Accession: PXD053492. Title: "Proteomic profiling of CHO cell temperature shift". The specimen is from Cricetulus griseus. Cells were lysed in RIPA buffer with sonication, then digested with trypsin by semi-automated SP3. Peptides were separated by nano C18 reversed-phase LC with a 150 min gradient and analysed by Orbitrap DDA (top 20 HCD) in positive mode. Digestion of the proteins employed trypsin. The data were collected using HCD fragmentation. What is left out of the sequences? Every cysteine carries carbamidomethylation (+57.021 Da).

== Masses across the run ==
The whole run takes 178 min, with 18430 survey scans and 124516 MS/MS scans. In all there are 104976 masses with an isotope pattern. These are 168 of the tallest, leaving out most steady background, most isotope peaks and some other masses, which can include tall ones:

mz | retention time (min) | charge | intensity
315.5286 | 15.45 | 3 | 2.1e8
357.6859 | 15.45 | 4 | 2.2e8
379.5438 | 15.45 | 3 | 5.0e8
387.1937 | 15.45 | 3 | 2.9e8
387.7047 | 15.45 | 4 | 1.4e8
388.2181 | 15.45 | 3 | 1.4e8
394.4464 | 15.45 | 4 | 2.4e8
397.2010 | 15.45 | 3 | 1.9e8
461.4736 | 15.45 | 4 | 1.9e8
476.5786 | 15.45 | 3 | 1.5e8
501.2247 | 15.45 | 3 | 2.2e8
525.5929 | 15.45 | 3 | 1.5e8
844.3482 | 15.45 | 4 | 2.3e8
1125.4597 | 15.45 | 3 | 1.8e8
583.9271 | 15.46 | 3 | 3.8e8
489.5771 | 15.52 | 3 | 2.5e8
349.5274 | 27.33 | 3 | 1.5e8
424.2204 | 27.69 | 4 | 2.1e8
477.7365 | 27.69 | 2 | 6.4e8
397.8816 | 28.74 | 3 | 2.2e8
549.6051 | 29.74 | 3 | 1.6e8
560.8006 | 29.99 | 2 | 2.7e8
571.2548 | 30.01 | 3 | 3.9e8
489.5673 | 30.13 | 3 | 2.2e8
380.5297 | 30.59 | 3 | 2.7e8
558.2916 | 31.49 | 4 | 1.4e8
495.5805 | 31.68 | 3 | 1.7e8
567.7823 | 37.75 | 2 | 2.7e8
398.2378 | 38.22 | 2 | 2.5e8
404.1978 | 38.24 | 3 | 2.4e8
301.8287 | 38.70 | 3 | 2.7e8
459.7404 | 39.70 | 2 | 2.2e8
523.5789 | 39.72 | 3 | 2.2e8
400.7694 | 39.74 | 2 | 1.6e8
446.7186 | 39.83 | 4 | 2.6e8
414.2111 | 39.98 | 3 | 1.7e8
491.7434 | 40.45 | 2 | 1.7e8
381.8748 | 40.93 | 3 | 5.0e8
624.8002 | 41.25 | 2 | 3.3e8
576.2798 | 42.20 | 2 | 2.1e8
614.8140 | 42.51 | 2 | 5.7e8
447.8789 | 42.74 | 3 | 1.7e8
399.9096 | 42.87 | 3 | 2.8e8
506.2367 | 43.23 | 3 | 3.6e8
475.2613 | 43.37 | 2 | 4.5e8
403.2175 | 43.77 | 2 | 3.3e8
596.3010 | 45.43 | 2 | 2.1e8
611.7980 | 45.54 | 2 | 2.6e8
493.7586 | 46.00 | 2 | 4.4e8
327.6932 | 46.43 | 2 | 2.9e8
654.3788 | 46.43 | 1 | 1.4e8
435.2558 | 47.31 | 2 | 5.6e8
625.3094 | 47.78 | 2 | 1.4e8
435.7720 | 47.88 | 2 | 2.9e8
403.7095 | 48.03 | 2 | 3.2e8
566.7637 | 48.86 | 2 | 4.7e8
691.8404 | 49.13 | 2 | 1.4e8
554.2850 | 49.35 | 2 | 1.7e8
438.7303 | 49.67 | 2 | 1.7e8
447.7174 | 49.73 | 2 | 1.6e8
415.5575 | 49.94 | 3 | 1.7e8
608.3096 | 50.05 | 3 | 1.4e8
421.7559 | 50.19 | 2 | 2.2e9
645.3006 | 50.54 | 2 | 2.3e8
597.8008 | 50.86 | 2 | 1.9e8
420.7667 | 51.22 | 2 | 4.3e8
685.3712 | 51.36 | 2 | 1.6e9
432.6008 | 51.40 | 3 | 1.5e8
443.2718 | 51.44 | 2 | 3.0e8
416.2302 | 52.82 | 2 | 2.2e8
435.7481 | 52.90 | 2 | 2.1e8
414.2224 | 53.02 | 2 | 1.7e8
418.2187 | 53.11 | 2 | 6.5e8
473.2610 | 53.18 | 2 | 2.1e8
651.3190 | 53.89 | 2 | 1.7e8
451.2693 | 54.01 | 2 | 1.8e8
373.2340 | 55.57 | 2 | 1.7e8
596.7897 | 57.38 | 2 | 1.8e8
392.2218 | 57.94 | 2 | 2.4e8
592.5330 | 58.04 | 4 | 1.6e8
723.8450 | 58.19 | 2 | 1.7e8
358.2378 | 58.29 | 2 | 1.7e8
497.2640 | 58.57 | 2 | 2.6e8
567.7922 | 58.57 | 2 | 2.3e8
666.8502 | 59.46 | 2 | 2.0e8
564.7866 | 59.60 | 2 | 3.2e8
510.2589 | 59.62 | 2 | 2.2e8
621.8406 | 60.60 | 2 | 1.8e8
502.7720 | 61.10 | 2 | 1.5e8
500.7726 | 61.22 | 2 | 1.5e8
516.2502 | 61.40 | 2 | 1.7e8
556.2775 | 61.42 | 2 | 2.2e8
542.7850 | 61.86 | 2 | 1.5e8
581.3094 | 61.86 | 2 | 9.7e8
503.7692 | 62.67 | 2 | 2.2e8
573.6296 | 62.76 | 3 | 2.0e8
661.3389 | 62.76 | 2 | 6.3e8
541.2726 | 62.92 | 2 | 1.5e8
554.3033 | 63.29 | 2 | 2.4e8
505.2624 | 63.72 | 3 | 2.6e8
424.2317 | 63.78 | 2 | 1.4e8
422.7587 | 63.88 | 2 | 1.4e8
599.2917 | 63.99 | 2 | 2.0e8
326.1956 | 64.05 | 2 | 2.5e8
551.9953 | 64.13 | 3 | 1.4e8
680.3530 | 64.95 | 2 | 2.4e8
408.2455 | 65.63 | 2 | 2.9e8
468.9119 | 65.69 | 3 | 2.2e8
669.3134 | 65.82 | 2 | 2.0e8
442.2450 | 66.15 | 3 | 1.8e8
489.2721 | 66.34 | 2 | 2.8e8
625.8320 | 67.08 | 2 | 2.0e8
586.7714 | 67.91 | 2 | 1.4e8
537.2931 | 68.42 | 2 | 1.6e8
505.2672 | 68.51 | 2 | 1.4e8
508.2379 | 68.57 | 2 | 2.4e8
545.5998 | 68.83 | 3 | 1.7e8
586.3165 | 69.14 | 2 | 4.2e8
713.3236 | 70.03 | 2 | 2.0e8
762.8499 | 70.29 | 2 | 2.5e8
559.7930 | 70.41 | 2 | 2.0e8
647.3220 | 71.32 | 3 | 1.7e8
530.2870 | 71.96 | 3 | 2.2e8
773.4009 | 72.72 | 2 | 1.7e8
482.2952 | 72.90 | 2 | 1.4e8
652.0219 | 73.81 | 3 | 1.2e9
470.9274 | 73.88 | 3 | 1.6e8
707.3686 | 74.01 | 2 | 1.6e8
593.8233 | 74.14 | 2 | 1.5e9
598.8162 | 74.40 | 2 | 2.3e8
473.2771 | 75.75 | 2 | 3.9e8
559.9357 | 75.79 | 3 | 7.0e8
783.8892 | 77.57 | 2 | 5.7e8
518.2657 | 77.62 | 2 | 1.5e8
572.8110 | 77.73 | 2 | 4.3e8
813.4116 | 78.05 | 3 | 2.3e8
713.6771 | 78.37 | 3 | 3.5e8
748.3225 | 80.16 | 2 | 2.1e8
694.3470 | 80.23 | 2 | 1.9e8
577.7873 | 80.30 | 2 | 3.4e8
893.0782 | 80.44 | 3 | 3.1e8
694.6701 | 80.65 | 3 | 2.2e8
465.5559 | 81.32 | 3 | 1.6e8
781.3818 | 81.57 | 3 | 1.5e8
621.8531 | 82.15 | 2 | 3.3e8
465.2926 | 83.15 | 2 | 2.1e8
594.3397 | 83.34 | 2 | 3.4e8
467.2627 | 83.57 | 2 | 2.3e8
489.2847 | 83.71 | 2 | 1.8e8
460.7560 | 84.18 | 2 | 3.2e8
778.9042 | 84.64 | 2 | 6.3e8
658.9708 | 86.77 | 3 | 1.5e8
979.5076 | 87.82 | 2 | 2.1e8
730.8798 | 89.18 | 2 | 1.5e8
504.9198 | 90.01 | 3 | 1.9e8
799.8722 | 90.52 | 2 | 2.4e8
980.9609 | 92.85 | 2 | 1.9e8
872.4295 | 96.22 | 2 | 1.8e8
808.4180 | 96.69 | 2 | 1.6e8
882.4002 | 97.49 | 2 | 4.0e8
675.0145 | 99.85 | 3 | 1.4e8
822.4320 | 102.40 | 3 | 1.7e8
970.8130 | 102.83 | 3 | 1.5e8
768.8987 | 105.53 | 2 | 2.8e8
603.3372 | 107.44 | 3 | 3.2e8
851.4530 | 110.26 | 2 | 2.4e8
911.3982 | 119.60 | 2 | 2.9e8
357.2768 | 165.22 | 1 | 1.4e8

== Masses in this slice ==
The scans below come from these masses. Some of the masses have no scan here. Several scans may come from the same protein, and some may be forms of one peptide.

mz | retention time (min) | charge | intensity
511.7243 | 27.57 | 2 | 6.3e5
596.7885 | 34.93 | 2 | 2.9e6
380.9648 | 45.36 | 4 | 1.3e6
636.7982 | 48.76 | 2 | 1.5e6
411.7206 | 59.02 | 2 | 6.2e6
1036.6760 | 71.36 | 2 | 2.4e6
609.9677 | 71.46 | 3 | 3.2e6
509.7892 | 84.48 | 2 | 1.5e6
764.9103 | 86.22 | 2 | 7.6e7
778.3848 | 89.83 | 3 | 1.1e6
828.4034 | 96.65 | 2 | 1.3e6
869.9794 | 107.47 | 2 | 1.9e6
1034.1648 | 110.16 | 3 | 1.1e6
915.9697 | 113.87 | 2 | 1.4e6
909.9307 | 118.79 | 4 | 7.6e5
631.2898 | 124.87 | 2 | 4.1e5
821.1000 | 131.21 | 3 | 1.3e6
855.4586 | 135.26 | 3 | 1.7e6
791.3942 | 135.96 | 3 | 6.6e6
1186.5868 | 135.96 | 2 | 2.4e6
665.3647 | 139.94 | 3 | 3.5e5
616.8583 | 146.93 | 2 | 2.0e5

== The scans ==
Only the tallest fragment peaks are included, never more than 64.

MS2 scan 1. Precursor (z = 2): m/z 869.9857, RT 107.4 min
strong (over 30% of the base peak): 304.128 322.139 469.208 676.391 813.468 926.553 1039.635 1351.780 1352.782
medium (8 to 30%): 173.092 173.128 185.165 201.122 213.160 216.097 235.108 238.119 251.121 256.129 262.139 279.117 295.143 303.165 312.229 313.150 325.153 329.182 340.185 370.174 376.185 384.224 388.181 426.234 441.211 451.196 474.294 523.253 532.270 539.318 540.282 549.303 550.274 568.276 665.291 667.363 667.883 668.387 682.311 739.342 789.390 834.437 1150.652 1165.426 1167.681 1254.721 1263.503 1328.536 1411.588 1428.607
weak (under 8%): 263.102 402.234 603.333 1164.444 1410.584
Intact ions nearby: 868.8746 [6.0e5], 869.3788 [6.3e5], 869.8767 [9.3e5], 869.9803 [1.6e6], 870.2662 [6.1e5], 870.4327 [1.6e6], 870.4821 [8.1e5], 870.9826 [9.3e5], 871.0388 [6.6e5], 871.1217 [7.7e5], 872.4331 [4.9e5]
Annotated peaks: 262.139 = y2 +DK | 474.294 = y4 +LV | 603.333 = y5 +E | 813.468 = y7 +PL | 926.553 = y8 +L | 1039.635 = y9 +L | 1254.721 = y11 +SQ | 1351.780 = y12 +P | 676.391 = y12++ | 173.092 = b2 +AT | 388.181 = b4 +TN | 667.883 = y12-NH3++ | 256.129 = b3-H2O | 370.174 = b4-H2O | 682.311 = b7-H2O | 313.150 = int TNP | 329.182 = int SQL | 340.185 = int PLE | 426.234 = int PSQL | 539.318 = int PSQLL | 667.363 = int PLELVD | 668.387 = y12-NH3++ isotope | 1352.782 = y12 isotope
Plausible peptides:
1) ATTNPSQLLPLELVDK - very strong, 99%
From: U6 snRNA-associated Sm-like protein LSm5 (Lsm5, A0A8C2M8J4)

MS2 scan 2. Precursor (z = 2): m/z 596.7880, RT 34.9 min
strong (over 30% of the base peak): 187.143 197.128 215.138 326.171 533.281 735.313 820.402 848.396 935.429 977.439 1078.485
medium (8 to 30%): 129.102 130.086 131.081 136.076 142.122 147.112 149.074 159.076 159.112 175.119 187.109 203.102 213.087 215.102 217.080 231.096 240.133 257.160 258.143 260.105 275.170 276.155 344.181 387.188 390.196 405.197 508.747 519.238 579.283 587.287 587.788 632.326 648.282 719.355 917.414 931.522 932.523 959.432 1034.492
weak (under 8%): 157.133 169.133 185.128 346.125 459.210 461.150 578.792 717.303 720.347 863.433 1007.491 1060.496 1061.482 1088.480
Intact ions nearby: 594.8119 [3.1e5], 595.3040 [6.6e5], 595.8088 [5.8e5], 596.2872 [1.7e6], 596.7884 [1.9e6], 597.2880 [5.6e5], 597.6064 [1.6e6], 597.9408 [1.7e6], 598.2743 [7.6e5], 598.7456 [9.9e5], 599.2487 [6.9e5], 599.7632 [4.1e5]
Annotated peaks: 147.112 = y1 +K | 276.155 = y2 +E | 405.197 = y3 +E | 632.326 = y5 +NI | 719.355 = y6 +S | 820.402 = y7 +T | 935.429 = y8 +D | 1034.492 = y9 +V | 159.076 = b2 +AS | 258.143 = b3 +V | 917.414 = b9 | 129.102 = y1-H2O | 130.086 = y1-NH3 | 387.188 = y3-H2O | 459.210 = y8-H2O++ | 508.747 = y9-H2O++ | 240.133 = b3-H2O | 131.081 = a2
Plausible peptides:
1) ASVDTSNIEEK - very strong, 98%
From: Exosome complex component RRP45 (Exosc9, A0A061IRB6)
Probable co-eluting peptide: ITELSEEDQK, charge 2, m/z 596.29; its peaks: 215.138 = b2 | 275.170 = y2 | 344.181 = b3 | 390.196 = y3 | 519.238 = y4 | 648.282 = y5 | 735.313 = y6 | 848.396 = y7 | 977.439 = y8 | 1078.485 = y9

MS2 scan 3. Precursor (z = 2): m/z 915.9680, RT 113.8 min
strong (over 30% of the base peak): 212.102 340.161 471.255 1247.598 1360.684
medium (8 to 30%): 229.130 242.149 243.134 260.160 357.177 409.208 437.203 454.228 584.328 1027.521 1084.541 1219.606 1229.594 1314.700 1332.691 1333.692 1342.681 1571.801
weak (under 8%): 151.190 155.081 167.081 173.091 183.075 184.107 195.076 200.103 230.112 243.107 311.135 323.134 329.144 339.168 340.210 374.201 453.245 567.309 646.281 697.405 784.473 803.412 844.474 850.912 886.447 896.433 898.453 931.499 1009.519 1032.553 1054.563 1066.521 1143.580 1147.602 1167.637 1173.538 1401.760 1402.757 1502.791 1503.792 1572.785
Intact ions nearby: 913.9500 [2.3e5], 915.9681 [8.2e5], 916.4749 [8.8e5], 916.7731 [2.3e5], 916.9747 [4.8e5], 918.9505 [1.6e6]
Annotated peaks: 260.160 = y2 +QL | 374.201 = y3 +N | 471.255 = y4 +P | 1054.563 = y9 | 1167.637 = y10 +L | 584.328 = y10++ | 1314.700 = y11 +F | 1401.760 = y12 +S | 1502.791 = y13 +T | 329.144 = b3 +EAQ | 1027.521 = b9 | 1084.541 = b10 +G | 1247.598 = b11 +Y | 1360.684 = b12 +L | 242.149 = y2-H2O | 243.134 = y2-NH3 | 357.177 = y3-NH3 | 453.245 = y4-H2O | 454.228 = y4-NH3 | 567.309 = y5-NH3 | 183.075 = b2-H2O | 311.135 = b3-H2O | 646.281 = b6-H2O | 896.433 = b8-H2O | 1009.519 = b9-H2O | 1066.521 = b10-H2O | 1229.594 = b11-H2O | 1342.681 = b12-H2O | 173.091 = a2 | 1219.606 = a11 | 1332.691 = a12 | 184.107 = int PN-CO | 200.103 = int AQ | 212.102 = int PN | 230.112 = int QT | 243.107 = int NQ | 340.161 = int PNQ | 1333.692 = a12 isotope | 1402.757 = y12 isotope | 1503.792 = y13 isotope
Plausible peptides:
1) EAQTSFLHLGYLPNQL - very strong, 99%
From: ATP-dependent RNA helicase (Ddx1, A0A8C2M6G7)

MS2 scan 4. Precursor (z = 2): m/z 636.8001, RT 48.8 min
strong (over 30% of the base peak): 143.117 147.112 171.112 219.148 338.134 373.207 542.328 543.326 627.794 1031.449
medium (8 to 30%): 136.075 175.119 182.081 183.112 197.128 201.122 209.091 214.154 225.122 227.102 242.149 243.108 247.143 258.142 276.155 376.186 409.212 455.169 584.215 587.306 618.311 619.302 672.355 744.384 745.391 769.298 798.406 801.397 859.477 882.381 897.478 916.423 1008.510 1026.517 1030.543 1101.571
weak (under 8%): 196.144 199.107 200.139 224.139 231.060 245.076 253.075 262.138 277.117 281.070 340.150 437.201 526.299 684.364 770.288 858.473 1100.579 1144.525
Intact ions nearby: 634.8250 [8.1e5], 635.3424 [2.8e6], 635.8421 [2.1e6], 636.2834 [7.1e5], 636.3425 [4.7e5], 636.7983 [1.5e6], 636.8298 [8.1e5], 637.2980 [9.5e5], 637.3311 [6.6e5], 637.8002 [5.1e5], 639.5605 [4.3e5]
Annotated peaks: 147.112 = y1 +K | 276.155 = y2 +E | 373.207 = y3 +P | 672.355 = y6 +EGL | 801.397 = y7 +E | 916.423 = y8 +D | 1031.449 = y9 +D | 1144.525 = y10 +L | 242.149 = b2 +QL | 258.142 = y2-H2O | 224.139 = b2-H2O | 225.122 = b2-NH3 | 340.150 = b3-NH3 | 584.215 = b5-NH3 | 769.298 = b7-H2O | 770.288 = b7-NH3 | 882.381 = b8-H2O | 214.154 = a2 | 627.794 = prec-H2O++
Plausible peptides:
1) QLDDEEGLPEK - very strong, 99%
From: Non-POU domain-containing octamer-binding protein (Nono, A0A8C2L8F1)

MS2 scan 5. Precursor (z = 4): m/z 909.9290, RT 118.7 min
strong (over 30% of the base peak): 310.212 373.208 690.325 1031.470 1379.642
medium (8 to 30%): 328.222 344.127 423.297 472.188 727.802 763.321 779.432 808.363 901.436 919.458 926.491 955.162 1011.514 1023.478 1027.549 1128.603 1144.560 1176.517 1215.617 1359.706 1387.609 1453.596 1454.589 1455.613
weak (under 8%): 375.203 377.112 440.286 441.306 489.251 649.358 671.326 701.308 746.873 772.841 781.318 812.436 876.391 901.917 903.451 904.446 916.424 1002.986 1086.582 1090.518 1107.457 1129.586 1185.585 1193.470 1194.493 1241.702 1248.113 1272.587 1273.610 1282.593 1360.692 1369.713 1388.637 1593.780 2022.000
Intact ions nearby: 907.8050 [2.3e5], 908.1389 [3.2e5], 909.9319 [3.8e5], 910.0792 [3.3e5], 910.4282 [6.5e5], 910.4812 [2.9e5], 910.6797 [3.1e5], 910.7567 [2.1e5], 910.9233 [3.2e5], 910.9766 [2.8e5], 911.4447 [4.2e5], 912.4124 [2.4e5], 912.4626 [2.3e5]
Annotated peaks: 373.208 = y3 +PEK | 916.424 = y8 | 1272.587 = y11 +QLD | 1387.609 = y12 +D | 808.363 = y14++ +PM | 377.112 = b3 +CSE | 781.318 = b7 | 1593.780 = b14 | 2022.000 = b18 | 1011.514 = b18++ | 876.391 = b8-H2O | 1002.986 = b18-NH3++ | 310.212 = int LLT-H2O | 328.222 = int LLT | 344.127 = int PMD | 472.188 = int PMDQ
Plausible peptides:
1) CSEGSFLLTTFPRPVTVEPMDQLDDEEGLPEK - strong, 90%
From: Non-POU domain-containing octamer-binding protein (Nono, A0A8C2L8F1)

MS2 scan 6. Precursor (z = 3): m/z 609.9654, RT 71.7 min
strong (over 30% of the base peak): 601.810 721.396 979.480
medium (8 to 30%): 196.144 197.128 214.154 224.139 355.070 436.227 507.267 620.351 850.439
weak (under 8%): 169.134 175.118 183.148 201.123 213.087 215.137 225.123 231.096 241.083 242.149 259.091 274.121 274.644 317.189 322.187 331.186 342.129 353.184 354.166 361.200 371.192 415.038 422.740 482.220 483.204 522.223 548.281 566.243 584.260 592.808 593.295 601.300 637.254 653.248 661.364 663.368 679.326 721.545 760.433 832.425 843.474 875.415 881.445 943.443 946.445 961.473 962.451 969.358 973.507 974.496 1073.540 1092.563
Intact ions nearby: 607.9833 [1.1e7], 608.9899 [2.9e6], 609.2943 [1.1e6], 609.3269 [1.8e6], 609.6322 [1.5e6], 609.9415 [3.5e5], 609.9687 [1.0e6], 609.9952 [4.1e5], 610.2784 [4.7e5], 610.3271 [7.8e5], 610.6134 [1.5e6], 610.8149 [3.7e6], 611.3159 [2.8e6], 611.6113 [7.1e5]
Annotated peaks: none made
Plausible peptides: unknown
Seems to contain ions of: QIEETLANFR, charge 2, m/z 610.82; its peaks: 175.118 = y1 | 242.149 = b2 | 322.187 = y2 | 371.192 = b3 | 436.227 = y3 | 507.267 = y4 | 620.351 = y5 | 721.396 = y6 | 850.439 = y7 | 979.480 = y8 | 1092.563 = y9

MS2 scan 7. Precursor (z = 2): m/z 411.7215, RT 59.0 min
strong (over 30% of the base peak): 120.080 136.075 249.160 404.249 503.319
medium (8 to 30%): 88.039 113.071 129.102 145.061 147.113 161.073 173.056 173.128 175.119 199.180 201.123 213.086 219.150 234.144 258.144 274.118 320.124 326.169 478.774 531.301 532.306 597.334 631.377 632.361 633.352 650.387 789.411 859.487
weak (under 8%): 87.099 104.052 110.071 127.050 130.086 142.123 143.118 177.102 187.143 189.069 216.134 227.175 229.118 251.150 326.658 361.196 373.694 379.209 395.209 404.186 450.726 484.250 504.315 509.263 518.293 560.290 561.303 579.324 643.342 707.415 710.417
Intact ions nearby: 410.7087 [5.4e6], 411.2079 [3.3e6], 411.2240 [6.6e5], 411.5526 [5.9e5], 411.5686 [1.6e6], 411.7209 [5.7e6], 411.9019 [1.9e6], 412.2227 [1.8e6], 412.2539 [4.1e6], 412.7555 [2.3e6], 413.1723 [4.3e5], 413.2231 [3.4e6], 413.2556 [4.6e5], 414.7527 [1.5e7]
Annotated peaks: 147.113 = y1 +K | 234.144 = y2 +S | 404.249 = y4 +GL | 503.319 = y5 +V | 650.387 = y6 +F | 707.415 = y7 +G | 173.056 = b2 +DG | 320.124 = b3 +F | 129.102 = y1-H2O | 130.086 = y1-NH3 | 216.134 = y2-H2O | 88.039 = a1 | 145.061 = a2 | 258.144 = int GLS | 120.080 = Imm-F
Plausible peptides:
1) DGFVGLSK - very strong, 99%
From: ATP-dependent RNA helicase (Ddx1, A0A8C2M6G7)

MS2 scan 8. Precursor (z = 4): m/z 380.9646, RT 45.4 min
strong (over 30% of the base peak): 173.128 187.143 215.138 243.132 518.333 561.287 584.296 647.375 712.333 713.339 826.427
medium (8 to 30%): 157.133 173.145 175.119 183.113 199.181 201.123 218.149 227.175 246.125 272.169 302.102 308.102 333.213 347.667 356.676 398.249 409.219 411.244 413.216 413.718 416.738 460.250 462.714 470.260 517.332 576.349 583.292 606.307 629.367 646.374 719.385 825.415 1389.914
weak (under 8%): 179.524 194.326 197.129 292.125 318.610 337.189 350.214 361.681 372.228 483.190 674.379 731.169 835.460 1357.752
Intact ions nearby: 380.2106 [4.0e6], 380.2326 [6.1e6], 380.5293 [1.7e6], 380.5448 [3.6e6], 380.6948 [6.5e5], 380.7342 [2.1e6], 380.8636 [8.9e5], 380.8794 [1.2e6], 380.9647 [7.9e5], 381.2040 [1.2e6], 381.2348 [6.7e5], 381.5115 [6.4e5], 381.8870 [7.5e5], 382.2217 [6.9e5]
Annotated peaks: 583.292 = y4 | 712.333 = y5 +E | 356.676 = y5++ | 825.415 = y6 +I | 413.216 = y6++ | 243.132 = b2 +EL | 347.667 = y5-H2O++ | 215.138 = a2
Plausible peptides:
1) ELLLNLIEYLCK - strong, 90%
From: Carboxypeptidase D (A0A8C2QK35)

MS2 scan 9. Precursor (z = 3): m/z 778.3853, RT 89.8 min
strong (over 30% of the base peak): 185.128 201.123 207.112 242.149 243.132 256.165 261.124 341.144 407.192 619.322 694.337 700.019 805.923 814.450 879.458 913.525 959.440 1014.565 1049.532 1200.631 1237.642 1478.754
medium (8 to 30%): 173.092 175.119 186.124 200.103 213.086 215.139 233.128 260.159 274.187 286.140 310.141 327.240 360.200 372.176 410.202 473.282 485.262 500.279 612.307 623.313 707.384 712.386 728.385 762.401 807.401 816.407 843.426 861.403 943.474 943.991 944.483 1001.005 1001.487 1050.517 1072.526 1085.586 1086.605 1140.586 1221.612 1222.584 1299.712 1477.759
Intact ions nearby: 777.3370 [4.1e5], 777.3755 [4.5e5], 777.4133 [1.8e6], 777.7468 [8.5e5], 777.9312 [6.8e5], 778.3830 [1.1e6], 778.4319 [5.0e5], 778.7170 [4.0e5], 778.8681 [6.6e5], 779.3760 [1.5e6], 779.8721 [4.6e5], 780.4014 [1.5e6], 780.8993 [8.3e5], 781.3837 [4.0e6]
Annotated peaks: 175.119 = y1 +R | 274.187 = y2 +V | 500.279 = y4 +PE | 728.385 = y6 +EV | 843.426 = y7 +D | 1140.586 = y10 +PSL | 1237.642 = y11 +P | 619.322 = y11++ | 762.401 = y14++ +TGK | 805.923 = y15++ +S | 879.458 = y16++ +F | 943.474 = y17++ +Q | 1001.005 = y18++ +D | 1049.532 = y19++ +P | 700.019 = y19+++ | 207.112 = a2 | 341.144 = int PDQ
Plausible peptides:
1) SFPDQFSTGKPPSLDEVPEVR selected as M+1 - very strong, 99%
From: Carboxypeptidase D (A0A8C2QK35)

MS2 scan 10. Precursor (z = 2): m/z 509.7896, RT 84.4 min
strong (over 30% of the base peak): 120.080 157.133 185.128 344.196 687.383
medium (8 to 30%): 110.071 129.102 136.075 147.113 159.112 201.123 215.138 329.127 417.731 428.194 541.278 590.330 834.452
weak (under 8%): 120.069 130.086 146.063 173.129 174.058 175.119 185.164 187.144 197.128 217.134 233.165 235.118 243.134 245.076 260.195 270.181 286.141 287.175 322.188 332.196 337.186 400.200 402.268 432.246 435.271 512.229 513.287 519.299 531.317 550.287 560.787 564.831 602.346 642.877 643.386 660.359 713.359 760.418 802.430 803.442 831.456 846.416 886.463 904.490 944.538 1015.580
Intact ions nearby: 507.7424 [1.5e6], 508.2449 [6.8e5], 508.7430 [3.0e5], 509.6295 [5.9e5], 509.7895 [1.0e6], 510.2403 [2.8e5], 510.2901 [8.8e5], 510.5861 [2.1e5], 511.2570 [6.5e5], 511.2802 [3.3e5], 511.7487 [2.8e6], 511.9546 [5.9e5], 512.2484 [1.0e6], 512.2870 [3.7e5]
Annotated peaks: 147.113 = y1 +K | 260.195 = y2 +L | 519.299 = y4 +CV | 590.330 = y5 +A | 687.383 = y6 +P | 344.196 = y6++ | 834.452 = y7 +F | 417.731 = y7++ | 185.128 = b2 +AL | 332.196 = b3 +F | 129.102 = y1-H2O | 130.086 = y1-NH3 | 157.133 = a2 | 329.127 = int PAC | 428.194 = int PACV | 541.278 = int PACVL | 120.080 = Imm-F
Plausible peptides:
1) ALFPACVLK - very strong, 99%
From: ATP-dependent RNA helicase (Ddx1, A0A8C2M6G7)

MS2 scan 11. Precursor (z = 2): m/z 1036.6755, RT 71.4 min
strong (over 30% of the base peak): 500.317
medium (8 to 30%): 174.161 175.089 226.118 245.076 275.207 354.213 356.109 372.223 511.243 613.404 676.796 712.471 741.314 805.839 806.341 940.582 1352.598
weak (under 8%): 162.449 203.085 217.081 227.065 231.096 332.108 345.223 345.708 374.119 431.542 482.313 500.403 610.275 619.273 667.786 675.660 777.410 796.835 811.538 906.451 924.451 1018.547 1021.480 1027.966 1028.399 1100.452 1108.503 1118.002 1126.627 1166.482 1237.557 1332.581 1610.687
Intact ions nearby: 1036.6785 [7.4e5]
Annotated peaks: none made
Plausible peptides: no peptide assigned

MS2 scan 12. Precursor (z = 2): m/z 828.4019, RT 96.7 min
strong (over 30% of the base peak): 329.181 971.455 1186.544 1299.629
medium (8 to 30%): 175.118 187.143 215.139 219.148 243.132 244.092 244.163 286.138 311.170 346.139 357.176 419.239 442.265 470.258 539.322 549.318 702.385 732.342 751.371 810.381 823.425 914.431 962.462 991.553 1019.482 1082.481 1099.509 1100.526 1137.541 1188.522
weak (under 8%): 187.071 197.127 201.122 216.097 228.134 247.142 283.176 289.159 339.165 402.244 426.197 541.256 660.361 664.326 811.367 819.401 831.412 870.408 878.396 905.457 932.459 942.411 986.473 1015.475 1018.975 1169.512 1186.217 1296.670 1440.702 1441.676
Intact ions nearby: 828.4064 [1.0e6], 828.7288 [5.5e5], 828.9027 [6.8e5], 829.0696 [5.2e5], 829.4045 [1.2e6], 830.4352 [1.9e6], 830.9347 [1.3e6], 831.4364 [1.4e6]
Annotated peaks: 175.118 = y1 +R | 289.159 = y2 +N | 402.244 = y3 +I | 549.318 = y4 +F | 751.371 = y6 +SD | 914.431 = y7 +Y | 971.455 = y8 +G | 1099.509 = y9 +Q | 1186.544 = y10 +S | 1299.629 = y11 +L | 187.071 = b2 +AD | 244.092 = b3 +G | 357.176 = b4 +L | 470.258 = b5 +L | 1082.481 = y9-NH3 | 541.256 = y9-H2O++ | 1169.512 = y10-NH3 | 339.165 = b4-H2O | 216.097 = a3 | 329.181 = a4 | 442.265 = a5 | 819.401 = prec-H2O++ | 201.122 = int LS | 228.134 = int IN | 286.138 = int DGL
Plausible peptides:
1) ADGLLSQGYSDFINR - very strong, 99%
From: ATP-dependent RNA helicase (Ddx1, A0A8C2M6G7)

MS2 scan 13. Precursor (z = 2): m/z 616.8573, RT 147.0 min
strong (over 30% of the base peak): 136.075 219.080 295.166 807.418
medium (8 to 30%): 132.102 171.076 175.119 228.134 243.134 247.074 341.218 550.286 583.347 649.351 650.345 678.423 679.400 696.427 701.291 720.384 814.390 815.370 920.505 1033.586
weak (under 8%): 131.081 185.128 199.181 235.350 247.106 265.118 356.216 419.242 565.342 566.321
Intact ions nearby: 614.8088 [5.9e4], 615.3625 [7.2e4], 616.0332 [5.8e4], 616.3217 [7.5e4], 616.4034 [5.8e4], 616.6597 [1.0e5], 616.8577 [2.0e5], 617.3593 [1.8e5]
Annotated peaks: 132.102 = y1 +L | 295.166 = y2 +Y | 243.134 = b2 +EL | 356.216 = b3 +L | 583.347 = b5 +LN | 696.427 = b6 +L | 565.342 = b5-H2O | 566.321 = b5-NH3 | 678.423 = b6-H2O | 679.400 = b6-NH3 | 228.134 = int LN | 341.218 = int LLN | 136.075 = Imm-Y
Plausible peptides:
1) ELLLNLIEYL - very strong, 99%
From: Carboxypeptidase D (A0A8C2QK35)

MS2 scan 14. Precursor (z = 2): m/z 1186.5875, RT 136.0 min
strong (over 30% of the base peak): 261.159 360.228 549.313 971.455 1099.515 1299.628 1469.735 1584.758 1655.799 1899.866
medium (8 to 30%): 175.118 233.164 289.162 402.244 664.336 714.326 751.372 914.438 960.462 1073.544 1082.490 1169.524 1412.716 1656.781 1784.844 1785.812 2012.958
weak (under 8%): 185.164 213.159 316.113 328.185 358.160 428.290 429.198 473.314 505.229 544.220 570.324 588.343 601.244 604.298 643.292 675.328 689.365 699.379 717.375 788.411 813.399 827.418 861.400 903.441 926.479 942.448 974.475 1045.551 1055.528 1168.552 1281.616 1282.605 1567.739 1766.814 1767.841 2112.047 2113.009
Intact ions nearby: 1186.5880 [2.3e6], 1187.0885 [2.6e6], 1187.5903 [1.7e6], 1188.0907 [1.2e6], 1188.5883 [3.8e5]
Against scan 12, this peptide measures about 716.37 Da heavier. Recurring here: scan 12's y2, y3, y4, y6, y7, y8, y9 and y11. Moved by the same mass: that scan's b2 to 903.441 (b8 here), b3 to 960.462 (b9 here), b4 to 1073.544 (b10 here).
Annotated peaks: 175.118 = y1 +R | 289.162 = y2 +N | 402.244 = y3 +I | 549.313 = y4 +F | 664.336 = y5 +D | 751.372 = y6 +S | 914.438 = y7 +Y | 971.455 = y8 +G | 1099.515 = y9 +Q | 1299.628 = y11 +LS | 1412.716 = y12 +L | 1469.735 = y13 +G | 1584.758 = y14 +D | 1655.799 = y15 +A | 1784.844 = y16 +E | 1899.866 = y17 +D | 2012.958 = y18 +L | 261.159 = b2 +FL | 360.228 = b3 +V | 473.314 = b4 +L | 588.343 = b5 +D | 717.375 = b6 +E | 788.411 = b7 +A | 903.441 = b8 +D | 960.462 = b9 +G | 1073.544 = b10 +L | 1082.490 = y9-NH3 | 1169.524 = y10-NH3 | 1281.616 = y11-H2O | 1282.605 = y11-NH3 | 1567.739 = y14-NH3 | 1766.814 = y16-H2O | 570.324 = b5-H2O | 942.448 = b9-H2O | 1055.528 = b10-H2O | 233.164 = a2 | 1045.551 = a10 | 185.164 = int LV-CO | 213.159 = int LV | 316.113 = int DEA | 328.185 = int VLD | 358.160 = int LDE | 429.198 = int LDEA
Plausible peptides:
1) FLVLDEADGLLSQGYSDFINR - very strong, 99%
From: ATP-dependent RNA helicase (Ddx1, A0A8C2M6G7)

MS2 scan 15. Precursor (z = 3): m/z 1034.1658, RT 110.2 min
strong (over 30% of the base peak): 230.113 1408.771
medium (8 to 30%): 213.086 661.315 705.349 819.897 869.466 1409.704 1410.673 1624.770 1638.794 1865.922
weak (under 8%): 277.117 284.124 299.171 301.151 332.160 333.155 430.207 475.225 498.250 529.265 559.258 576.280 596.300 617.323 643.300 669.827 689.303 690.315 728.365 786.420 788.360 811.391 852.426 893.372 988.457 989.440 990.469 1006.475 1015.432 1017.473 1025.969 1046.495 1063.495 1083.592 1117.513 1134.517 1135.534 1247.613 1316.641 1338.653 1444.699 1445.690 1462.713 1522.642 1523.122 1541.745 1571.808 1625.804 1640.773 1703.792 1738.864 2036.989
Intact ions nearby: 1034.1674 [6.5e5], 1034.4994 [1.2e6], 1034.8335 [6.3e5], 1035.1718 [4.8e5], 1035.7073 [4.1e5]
Annotated peaks: 230.113 = y2 +PN | 301.151 = y3 +A | 788.360 = y8 | 1444.699 = y14 | 1541.745 = y15 +P | 1638.794 = y16 +P | 819.897 = y16++ | 333.155 = b3 +FGQ | 475.225 = b5 +AA | 576.280 = b6 +T | 893.372 = b9 +MEG | 1006.475 = b10 +I | 1063.495 = b11 +G | 1134.517 = b12 +A | 1247.613 = b13 +I | 1462.713 = b16 +GGT | 213.086 = y2-NH3 | 284.124 = y3-NH3 | 430.207 = y4-H2O | 811.391 = y16-NH3++ | 559.258 = b6-NH3 | 689.303 = b7-H2O | 988.457 = b10-H2O | 989.440 = b10-NH3 | 1117.513 = b12-NH3 | 1445.690 = b16-NH3 | 299.171 = int GIGA
Plausible peptides:
1) FGQAATMEGIGAIGGTPPAFNRPAPGADFAPN - strong, 90%
From: Non-POU domain-containing octamer-binding protein (Nono, A0A8C2L8F1)

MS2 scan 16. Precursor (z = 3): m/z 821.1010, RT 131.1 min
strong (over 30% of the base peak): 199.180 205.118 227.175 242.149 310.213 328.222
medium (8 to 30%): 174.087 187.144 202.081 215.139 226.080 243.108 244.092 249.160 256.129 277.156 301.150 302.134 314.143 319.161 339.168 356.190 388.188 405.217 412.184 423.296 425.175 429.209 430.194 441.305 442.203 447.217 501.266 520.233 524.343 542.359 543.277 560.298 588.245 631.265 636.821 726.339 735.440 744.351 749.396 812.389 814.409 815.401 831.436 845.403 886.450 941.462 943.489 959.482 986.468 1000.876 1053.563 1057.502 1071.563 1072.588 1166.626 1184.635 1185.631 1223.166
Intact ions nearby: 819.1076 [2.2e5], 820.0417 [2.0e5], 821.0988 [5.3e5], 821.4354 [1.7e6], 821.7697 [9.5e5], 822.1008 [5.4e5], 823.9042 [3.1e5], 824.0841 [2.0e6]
Annotated peaks: none made
Plausible peptides: no peptide assigned

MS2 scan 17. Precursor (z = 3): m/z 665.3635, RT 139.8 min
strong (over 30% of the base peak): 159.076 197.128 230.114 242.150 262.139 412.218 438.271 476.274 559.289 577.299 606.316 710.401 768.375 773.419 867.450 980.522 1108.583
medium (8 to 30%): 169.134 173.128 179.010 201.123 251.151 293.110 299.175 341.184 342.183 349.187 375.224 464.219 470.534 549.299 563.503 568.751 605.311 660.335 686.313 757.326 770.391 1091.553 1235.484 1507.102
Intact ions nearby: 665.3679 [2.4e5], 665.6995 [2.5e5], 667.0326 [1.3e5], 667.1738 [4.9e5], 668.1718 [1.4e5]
Annotated peaks: 262.139 = y2 +KD | 375.224 = y3 +L | 476.274 = y4 +T | 605.311 = y5 +E | 768.375 = y6 +Y | 867.450 = y7 +V | 980.522 = y8 +I | 1108.583 = y9 +Q | 159.076 = b2 +TG | 230.114 = b3 +A | 464.219 = b5 +FS | 577.299 = b6 +I | 773.419 = b8 +PV | 1091.553 = y9-NH3 | 559.289 = b6-H2O | 549.299 = a6 | 169.134 = int PV-CO | 173.128 = int SI-CO | 197.128 = int PV | 201.123 = int SI | 242.150 = int IQ | 293.110 = int YE | 438.271 = int PVIQ
Plausible peptides:
1) TGAFSIPVIQIVYETLKD - very strong, 99%
From: ATP-dependent RNA helicase (Ddx1, A0A8C2M6G7)

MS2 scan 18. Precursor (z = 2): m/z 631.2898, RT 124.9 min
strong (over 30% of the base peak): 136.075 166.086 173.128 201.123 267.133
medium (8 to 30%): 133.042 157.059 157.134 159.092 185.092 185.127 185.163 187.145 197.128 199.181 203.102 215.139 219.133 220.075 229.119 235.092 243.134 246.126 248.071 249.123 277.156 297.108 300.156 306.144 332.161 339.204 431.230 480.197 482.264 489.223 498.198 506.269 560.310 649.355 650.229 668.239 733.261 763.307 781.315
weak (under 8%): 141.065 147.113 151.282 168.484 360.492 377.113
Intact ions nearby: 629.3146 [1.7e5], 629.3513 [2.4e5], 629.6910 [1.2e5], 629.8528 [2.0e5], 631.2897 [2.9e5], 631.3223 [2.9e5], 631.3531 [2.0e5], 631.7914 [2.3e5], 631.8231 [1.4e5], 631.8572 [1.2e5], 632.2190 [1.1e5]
Annotated peaks: 166.086 = y1 +F | 267.133 = y2 +T | 248.071 = b2 +CS | 377.113 = b3 +E | 668.239 = b6 +GSF | 781.315 = b7 +L | 249.123 = y2-H2O | 650.229 = b6-H2O | 763.307 = b7-H2O | 133.042 = a1 | 220.075 = a2
Plausible peptides:
1) CSEGSFLLTTF - very strong, 99%
From: Non-POU domain-containing octamer-binding protein (Nono, A0A8C2L8F1)

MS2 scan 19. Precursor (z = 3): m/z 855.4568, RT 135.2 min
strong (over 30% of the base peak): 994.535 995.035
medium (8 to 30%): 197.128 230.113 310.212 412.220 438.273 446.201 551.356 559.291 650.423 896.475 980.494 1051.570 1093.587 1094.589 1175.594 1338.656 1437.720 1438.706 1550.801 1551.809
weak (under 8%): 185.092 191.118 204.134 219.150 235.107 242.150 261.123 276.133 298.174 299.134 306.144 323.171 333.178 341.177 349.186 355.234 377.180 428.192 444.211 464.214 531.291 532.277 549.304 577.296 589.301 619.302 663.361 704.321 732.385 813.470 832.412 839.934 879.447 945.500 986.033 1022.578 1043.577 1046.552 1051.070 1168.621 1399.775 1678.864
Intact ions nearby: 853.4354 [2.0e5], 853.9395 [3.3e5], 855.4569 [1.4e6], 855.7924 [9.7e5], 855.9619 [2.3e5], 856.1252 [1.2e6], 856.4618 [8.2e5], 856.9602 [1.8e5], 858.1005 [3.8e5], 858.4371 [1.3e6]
Relative to scan 17, this peptide measures about 570.28 Da heavier. Recurring here: scan 17's b3, b5 and b6. Shifted by that mass: scan 17's y2 to 832.412 (y7 here), y3 to 945.500 (y8 here), y4 to 1046.552 (y9 here), y5 to 1175.594 (y10 here), y6 to 1338.656 (y11 here).
Annotated peaks: 204.134 = y2 +GK | 333.178 = y3 +E | 589.301 = y5 +QQ | 704.321 = y6 +D | 832.412 = y7 +K | 945.500 = y8 +L | 1046.552 = y9 +T | 1175.594 = y10 +E | 1338.656 = y11 +Y | 1437.720 = y12 +V | 1550.801 = y13 +I | 1678.864 = y14 +Q | 839.934 = y14++ | 896.475 = y15++ +I | 994.535 = y17++ +PV | 1051.070 = y18++ +I | 1094.589 = y19++ +S | 230.113 = b3 +TGA | 377.180 = b4 +F | 464.214 = b5 +S | 577.296 = b6 +I | 444.211 = y4-NH3 | 986.033 = y17-NH3++ | 446.201 = b5-H2O | 559.291 = b6-H2O | 1043.577 = b19-H2O++ | 349.186 = a4 | 549.304 = a6 | 197.128 = int PV | 235.107 = int FS | 242.150 = int IQ | 276.133 = int GAF | 298.174 = int SIP | 306.144 = int AFS | 310.212 = int IPV | 355.234 = int IQI | 438.273 = int PVIQ | 551.356 = int PVIQI | 650.423 = int PVIQIV | 995.035 = y17++ isotope | 1051.570 = y18++ isotope | 1551.809 = y13 isotope
Plausible peptides:
1) TGAFSIPVIQIVYETLKDQQEGK - very strong, 99%
From: ATP-dependent RNA helicase (Ddx1, A0A8C2M6G7)

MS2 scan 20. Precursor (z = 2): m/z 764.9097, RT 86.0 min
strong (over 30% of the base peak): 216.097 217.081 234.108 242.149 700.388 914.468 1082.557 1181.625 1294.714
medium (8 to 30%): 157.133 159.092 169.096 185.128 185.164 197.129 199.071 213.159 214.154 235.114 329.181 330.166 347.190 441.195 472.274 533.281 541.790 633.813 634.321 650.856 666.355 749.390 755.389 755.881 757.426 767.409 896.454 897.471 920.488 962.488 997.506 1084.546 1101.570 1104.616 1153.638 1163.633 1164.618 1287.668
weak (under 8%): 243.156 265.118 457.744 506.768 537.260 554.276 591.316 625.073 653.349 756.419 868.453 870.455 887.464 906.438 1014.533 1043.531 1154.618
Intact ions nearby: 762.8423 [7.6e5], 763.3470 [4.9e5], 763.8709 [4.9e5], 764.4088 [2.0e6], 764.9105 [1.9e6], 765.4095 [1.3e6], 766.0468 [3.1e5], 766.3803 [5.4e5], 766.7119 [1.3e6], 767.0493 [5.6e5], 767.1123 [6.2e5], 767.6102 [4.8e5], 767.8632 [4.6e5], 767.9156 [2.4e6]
Annotated peaks: 700.388 = y6 | 1014.533 = y10 | 1101.570 = y11 +S | 1287.668 = y12 +W | 242.149 = b2 +QI | 997.506 = y10-NH3 | 1084.546 = y11-NH3 | 554.276 = b5-H2O | 214.154 = a2 | 159.092 = Imm-W
Plausible peptides:
1) QIWSGSAVPVEDLK - moderate, 80%
2) another sequence or form - very weak, 20%
From: Bifunctional lysine-specific demethylase and histidyl-hydroxylase (Riox2, A0A061I8U2), if the peptide is right

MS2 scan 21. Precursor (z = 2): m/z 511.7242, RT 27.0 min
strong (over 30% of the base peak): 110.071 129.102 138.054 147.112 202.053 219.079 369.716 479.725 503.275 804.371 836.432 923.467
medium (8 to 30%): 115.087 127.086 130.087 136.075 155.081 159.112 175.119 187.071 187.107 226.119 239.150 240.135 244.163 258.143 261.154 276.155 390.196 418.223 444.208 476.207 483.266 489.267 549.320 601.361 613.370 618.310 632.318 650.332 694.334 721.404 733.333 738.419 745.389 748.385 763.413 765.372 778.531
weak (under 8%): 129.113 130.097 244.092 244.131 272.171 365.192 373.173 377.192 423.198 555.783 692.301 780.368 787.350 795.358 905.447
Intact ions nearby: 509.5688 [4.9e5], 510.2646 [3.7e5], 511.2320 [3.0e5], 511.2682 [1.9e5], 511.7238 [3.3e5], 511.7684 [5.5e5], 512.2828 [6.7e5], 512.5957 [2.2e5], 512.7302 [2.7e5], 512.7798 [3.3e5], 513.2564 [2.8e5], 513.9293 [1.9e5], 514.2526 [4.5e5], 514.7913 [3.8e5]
Annotated peaks: 147.112 = y1 +K | 276.155 = y2 +E | 390.196 = y3 +N | 489.267 = y4 +V | 618.310 = y5 +E | 733.333 = y6 +D | 804.371 = y7 +A | 476.207 = y8++ +M(+15.99) | 219.079 = b2 +AM(+15.99) | 129.102 = y1-H2O | 130.087 = y1-NH3 | 258.143 = y2-H2O | 373.173 = y3-NH3 | 787.350 = y7-NH3 | 444.208 = y8-CH4SO++ | 155.081 = b2-CH4SO | 226.119 = b3-CH4SO | 479.725 = prec-CH4SO++
Plausible peptides:
1) AM(+15.99)ADEVNEK - very strong, 99%
From: Caveolin (Cav1, A0A8C2MM44)

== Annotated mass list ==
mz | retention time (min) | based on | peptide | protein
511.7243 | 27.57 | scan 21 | AM(+15.99)ADEVNEK | Cav1
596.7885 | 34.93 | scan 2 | ASVDTSNIEEK | Exosc9
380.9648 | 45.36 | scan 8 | ELLLNLIEYLCK | Carboxypeptidase D (A0A8C2QK35)
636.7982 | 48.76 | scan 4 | QLDDEEGLPEK | Nono
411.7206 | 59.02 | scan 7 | DGFVGLSK | Ddx1
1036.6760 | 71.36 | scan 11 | unknown | -
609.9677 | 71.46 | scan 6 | unknown | -
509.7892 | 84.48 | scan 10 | ALFPACVLK | Ddx1
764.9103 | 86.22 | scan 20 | QIWSGSAVPVEDLK (uncertain) | Riox2, if the peptide is right
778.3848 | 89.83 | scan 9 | SFPDQFSTGKPPSLDEVPEVR selected as M+1 | Carboxypeptidase D (A0A8C2QK35)
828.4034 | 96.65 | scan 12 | ADGLLSQGYSDFINR | Ddx1
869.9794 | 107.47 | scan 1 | ATTNPSQLLPLELVDK | Lsm5
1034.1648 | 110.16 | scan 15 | FGQAATMEGIGAIGGTPPAFNRPAPGADFAPN | Nono
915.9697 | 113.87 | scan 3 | EAQTSFLHLGYLPNQL | Ddx1
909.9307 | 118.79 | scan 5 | CSEGSFLLTTFPRPVTVEPMDQLDDEEGLPEK | Nono
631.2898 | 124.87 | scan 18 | CSEGSFLLTTF | Nono
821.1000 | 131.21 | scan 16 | unknown | -
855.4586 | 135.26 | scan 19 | TGAFSIPVIQIVYETLKDQQEGK | Ddx1
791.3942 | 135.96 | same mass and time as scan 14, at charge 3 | FLVLDEADGLLSQGYSDFINR | Ddx1
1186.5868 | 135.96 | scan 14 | FLVLDEADGLLSQGYSDFINR | Ddx1
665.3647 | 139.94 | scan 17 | TGAFSIPVIQIVYETLKD | Ddx1
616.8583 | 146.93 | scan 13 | ELLLNLIEYL | Carboxypeptidase D (A0A8C2QK35)

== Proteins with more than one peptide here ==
- Scans 3, 7, 10, 12, 14, 17 and 19: 7 peptides of ATP-dependent RNA helicase (Ddx1, A0A8C2M6G7). These scans cover residues 53-75, 226-234, 253-260, 366-386 and 721-736 of its 740 residues.
- Scans 4, 5, 15 and 18: 4 peptides of Non-POU domain-containing octamer-binding protein (Nono, A0A8C2L8F1). These scans cover residues 209-240 and 436-467 of its 472 residues.
- Scans 8, 9 and 13: 3 peptides of Carboxypeptidase D (A0A8C2QK35). These scans cover residues 218-238 and 571-582 of its 1378 residues.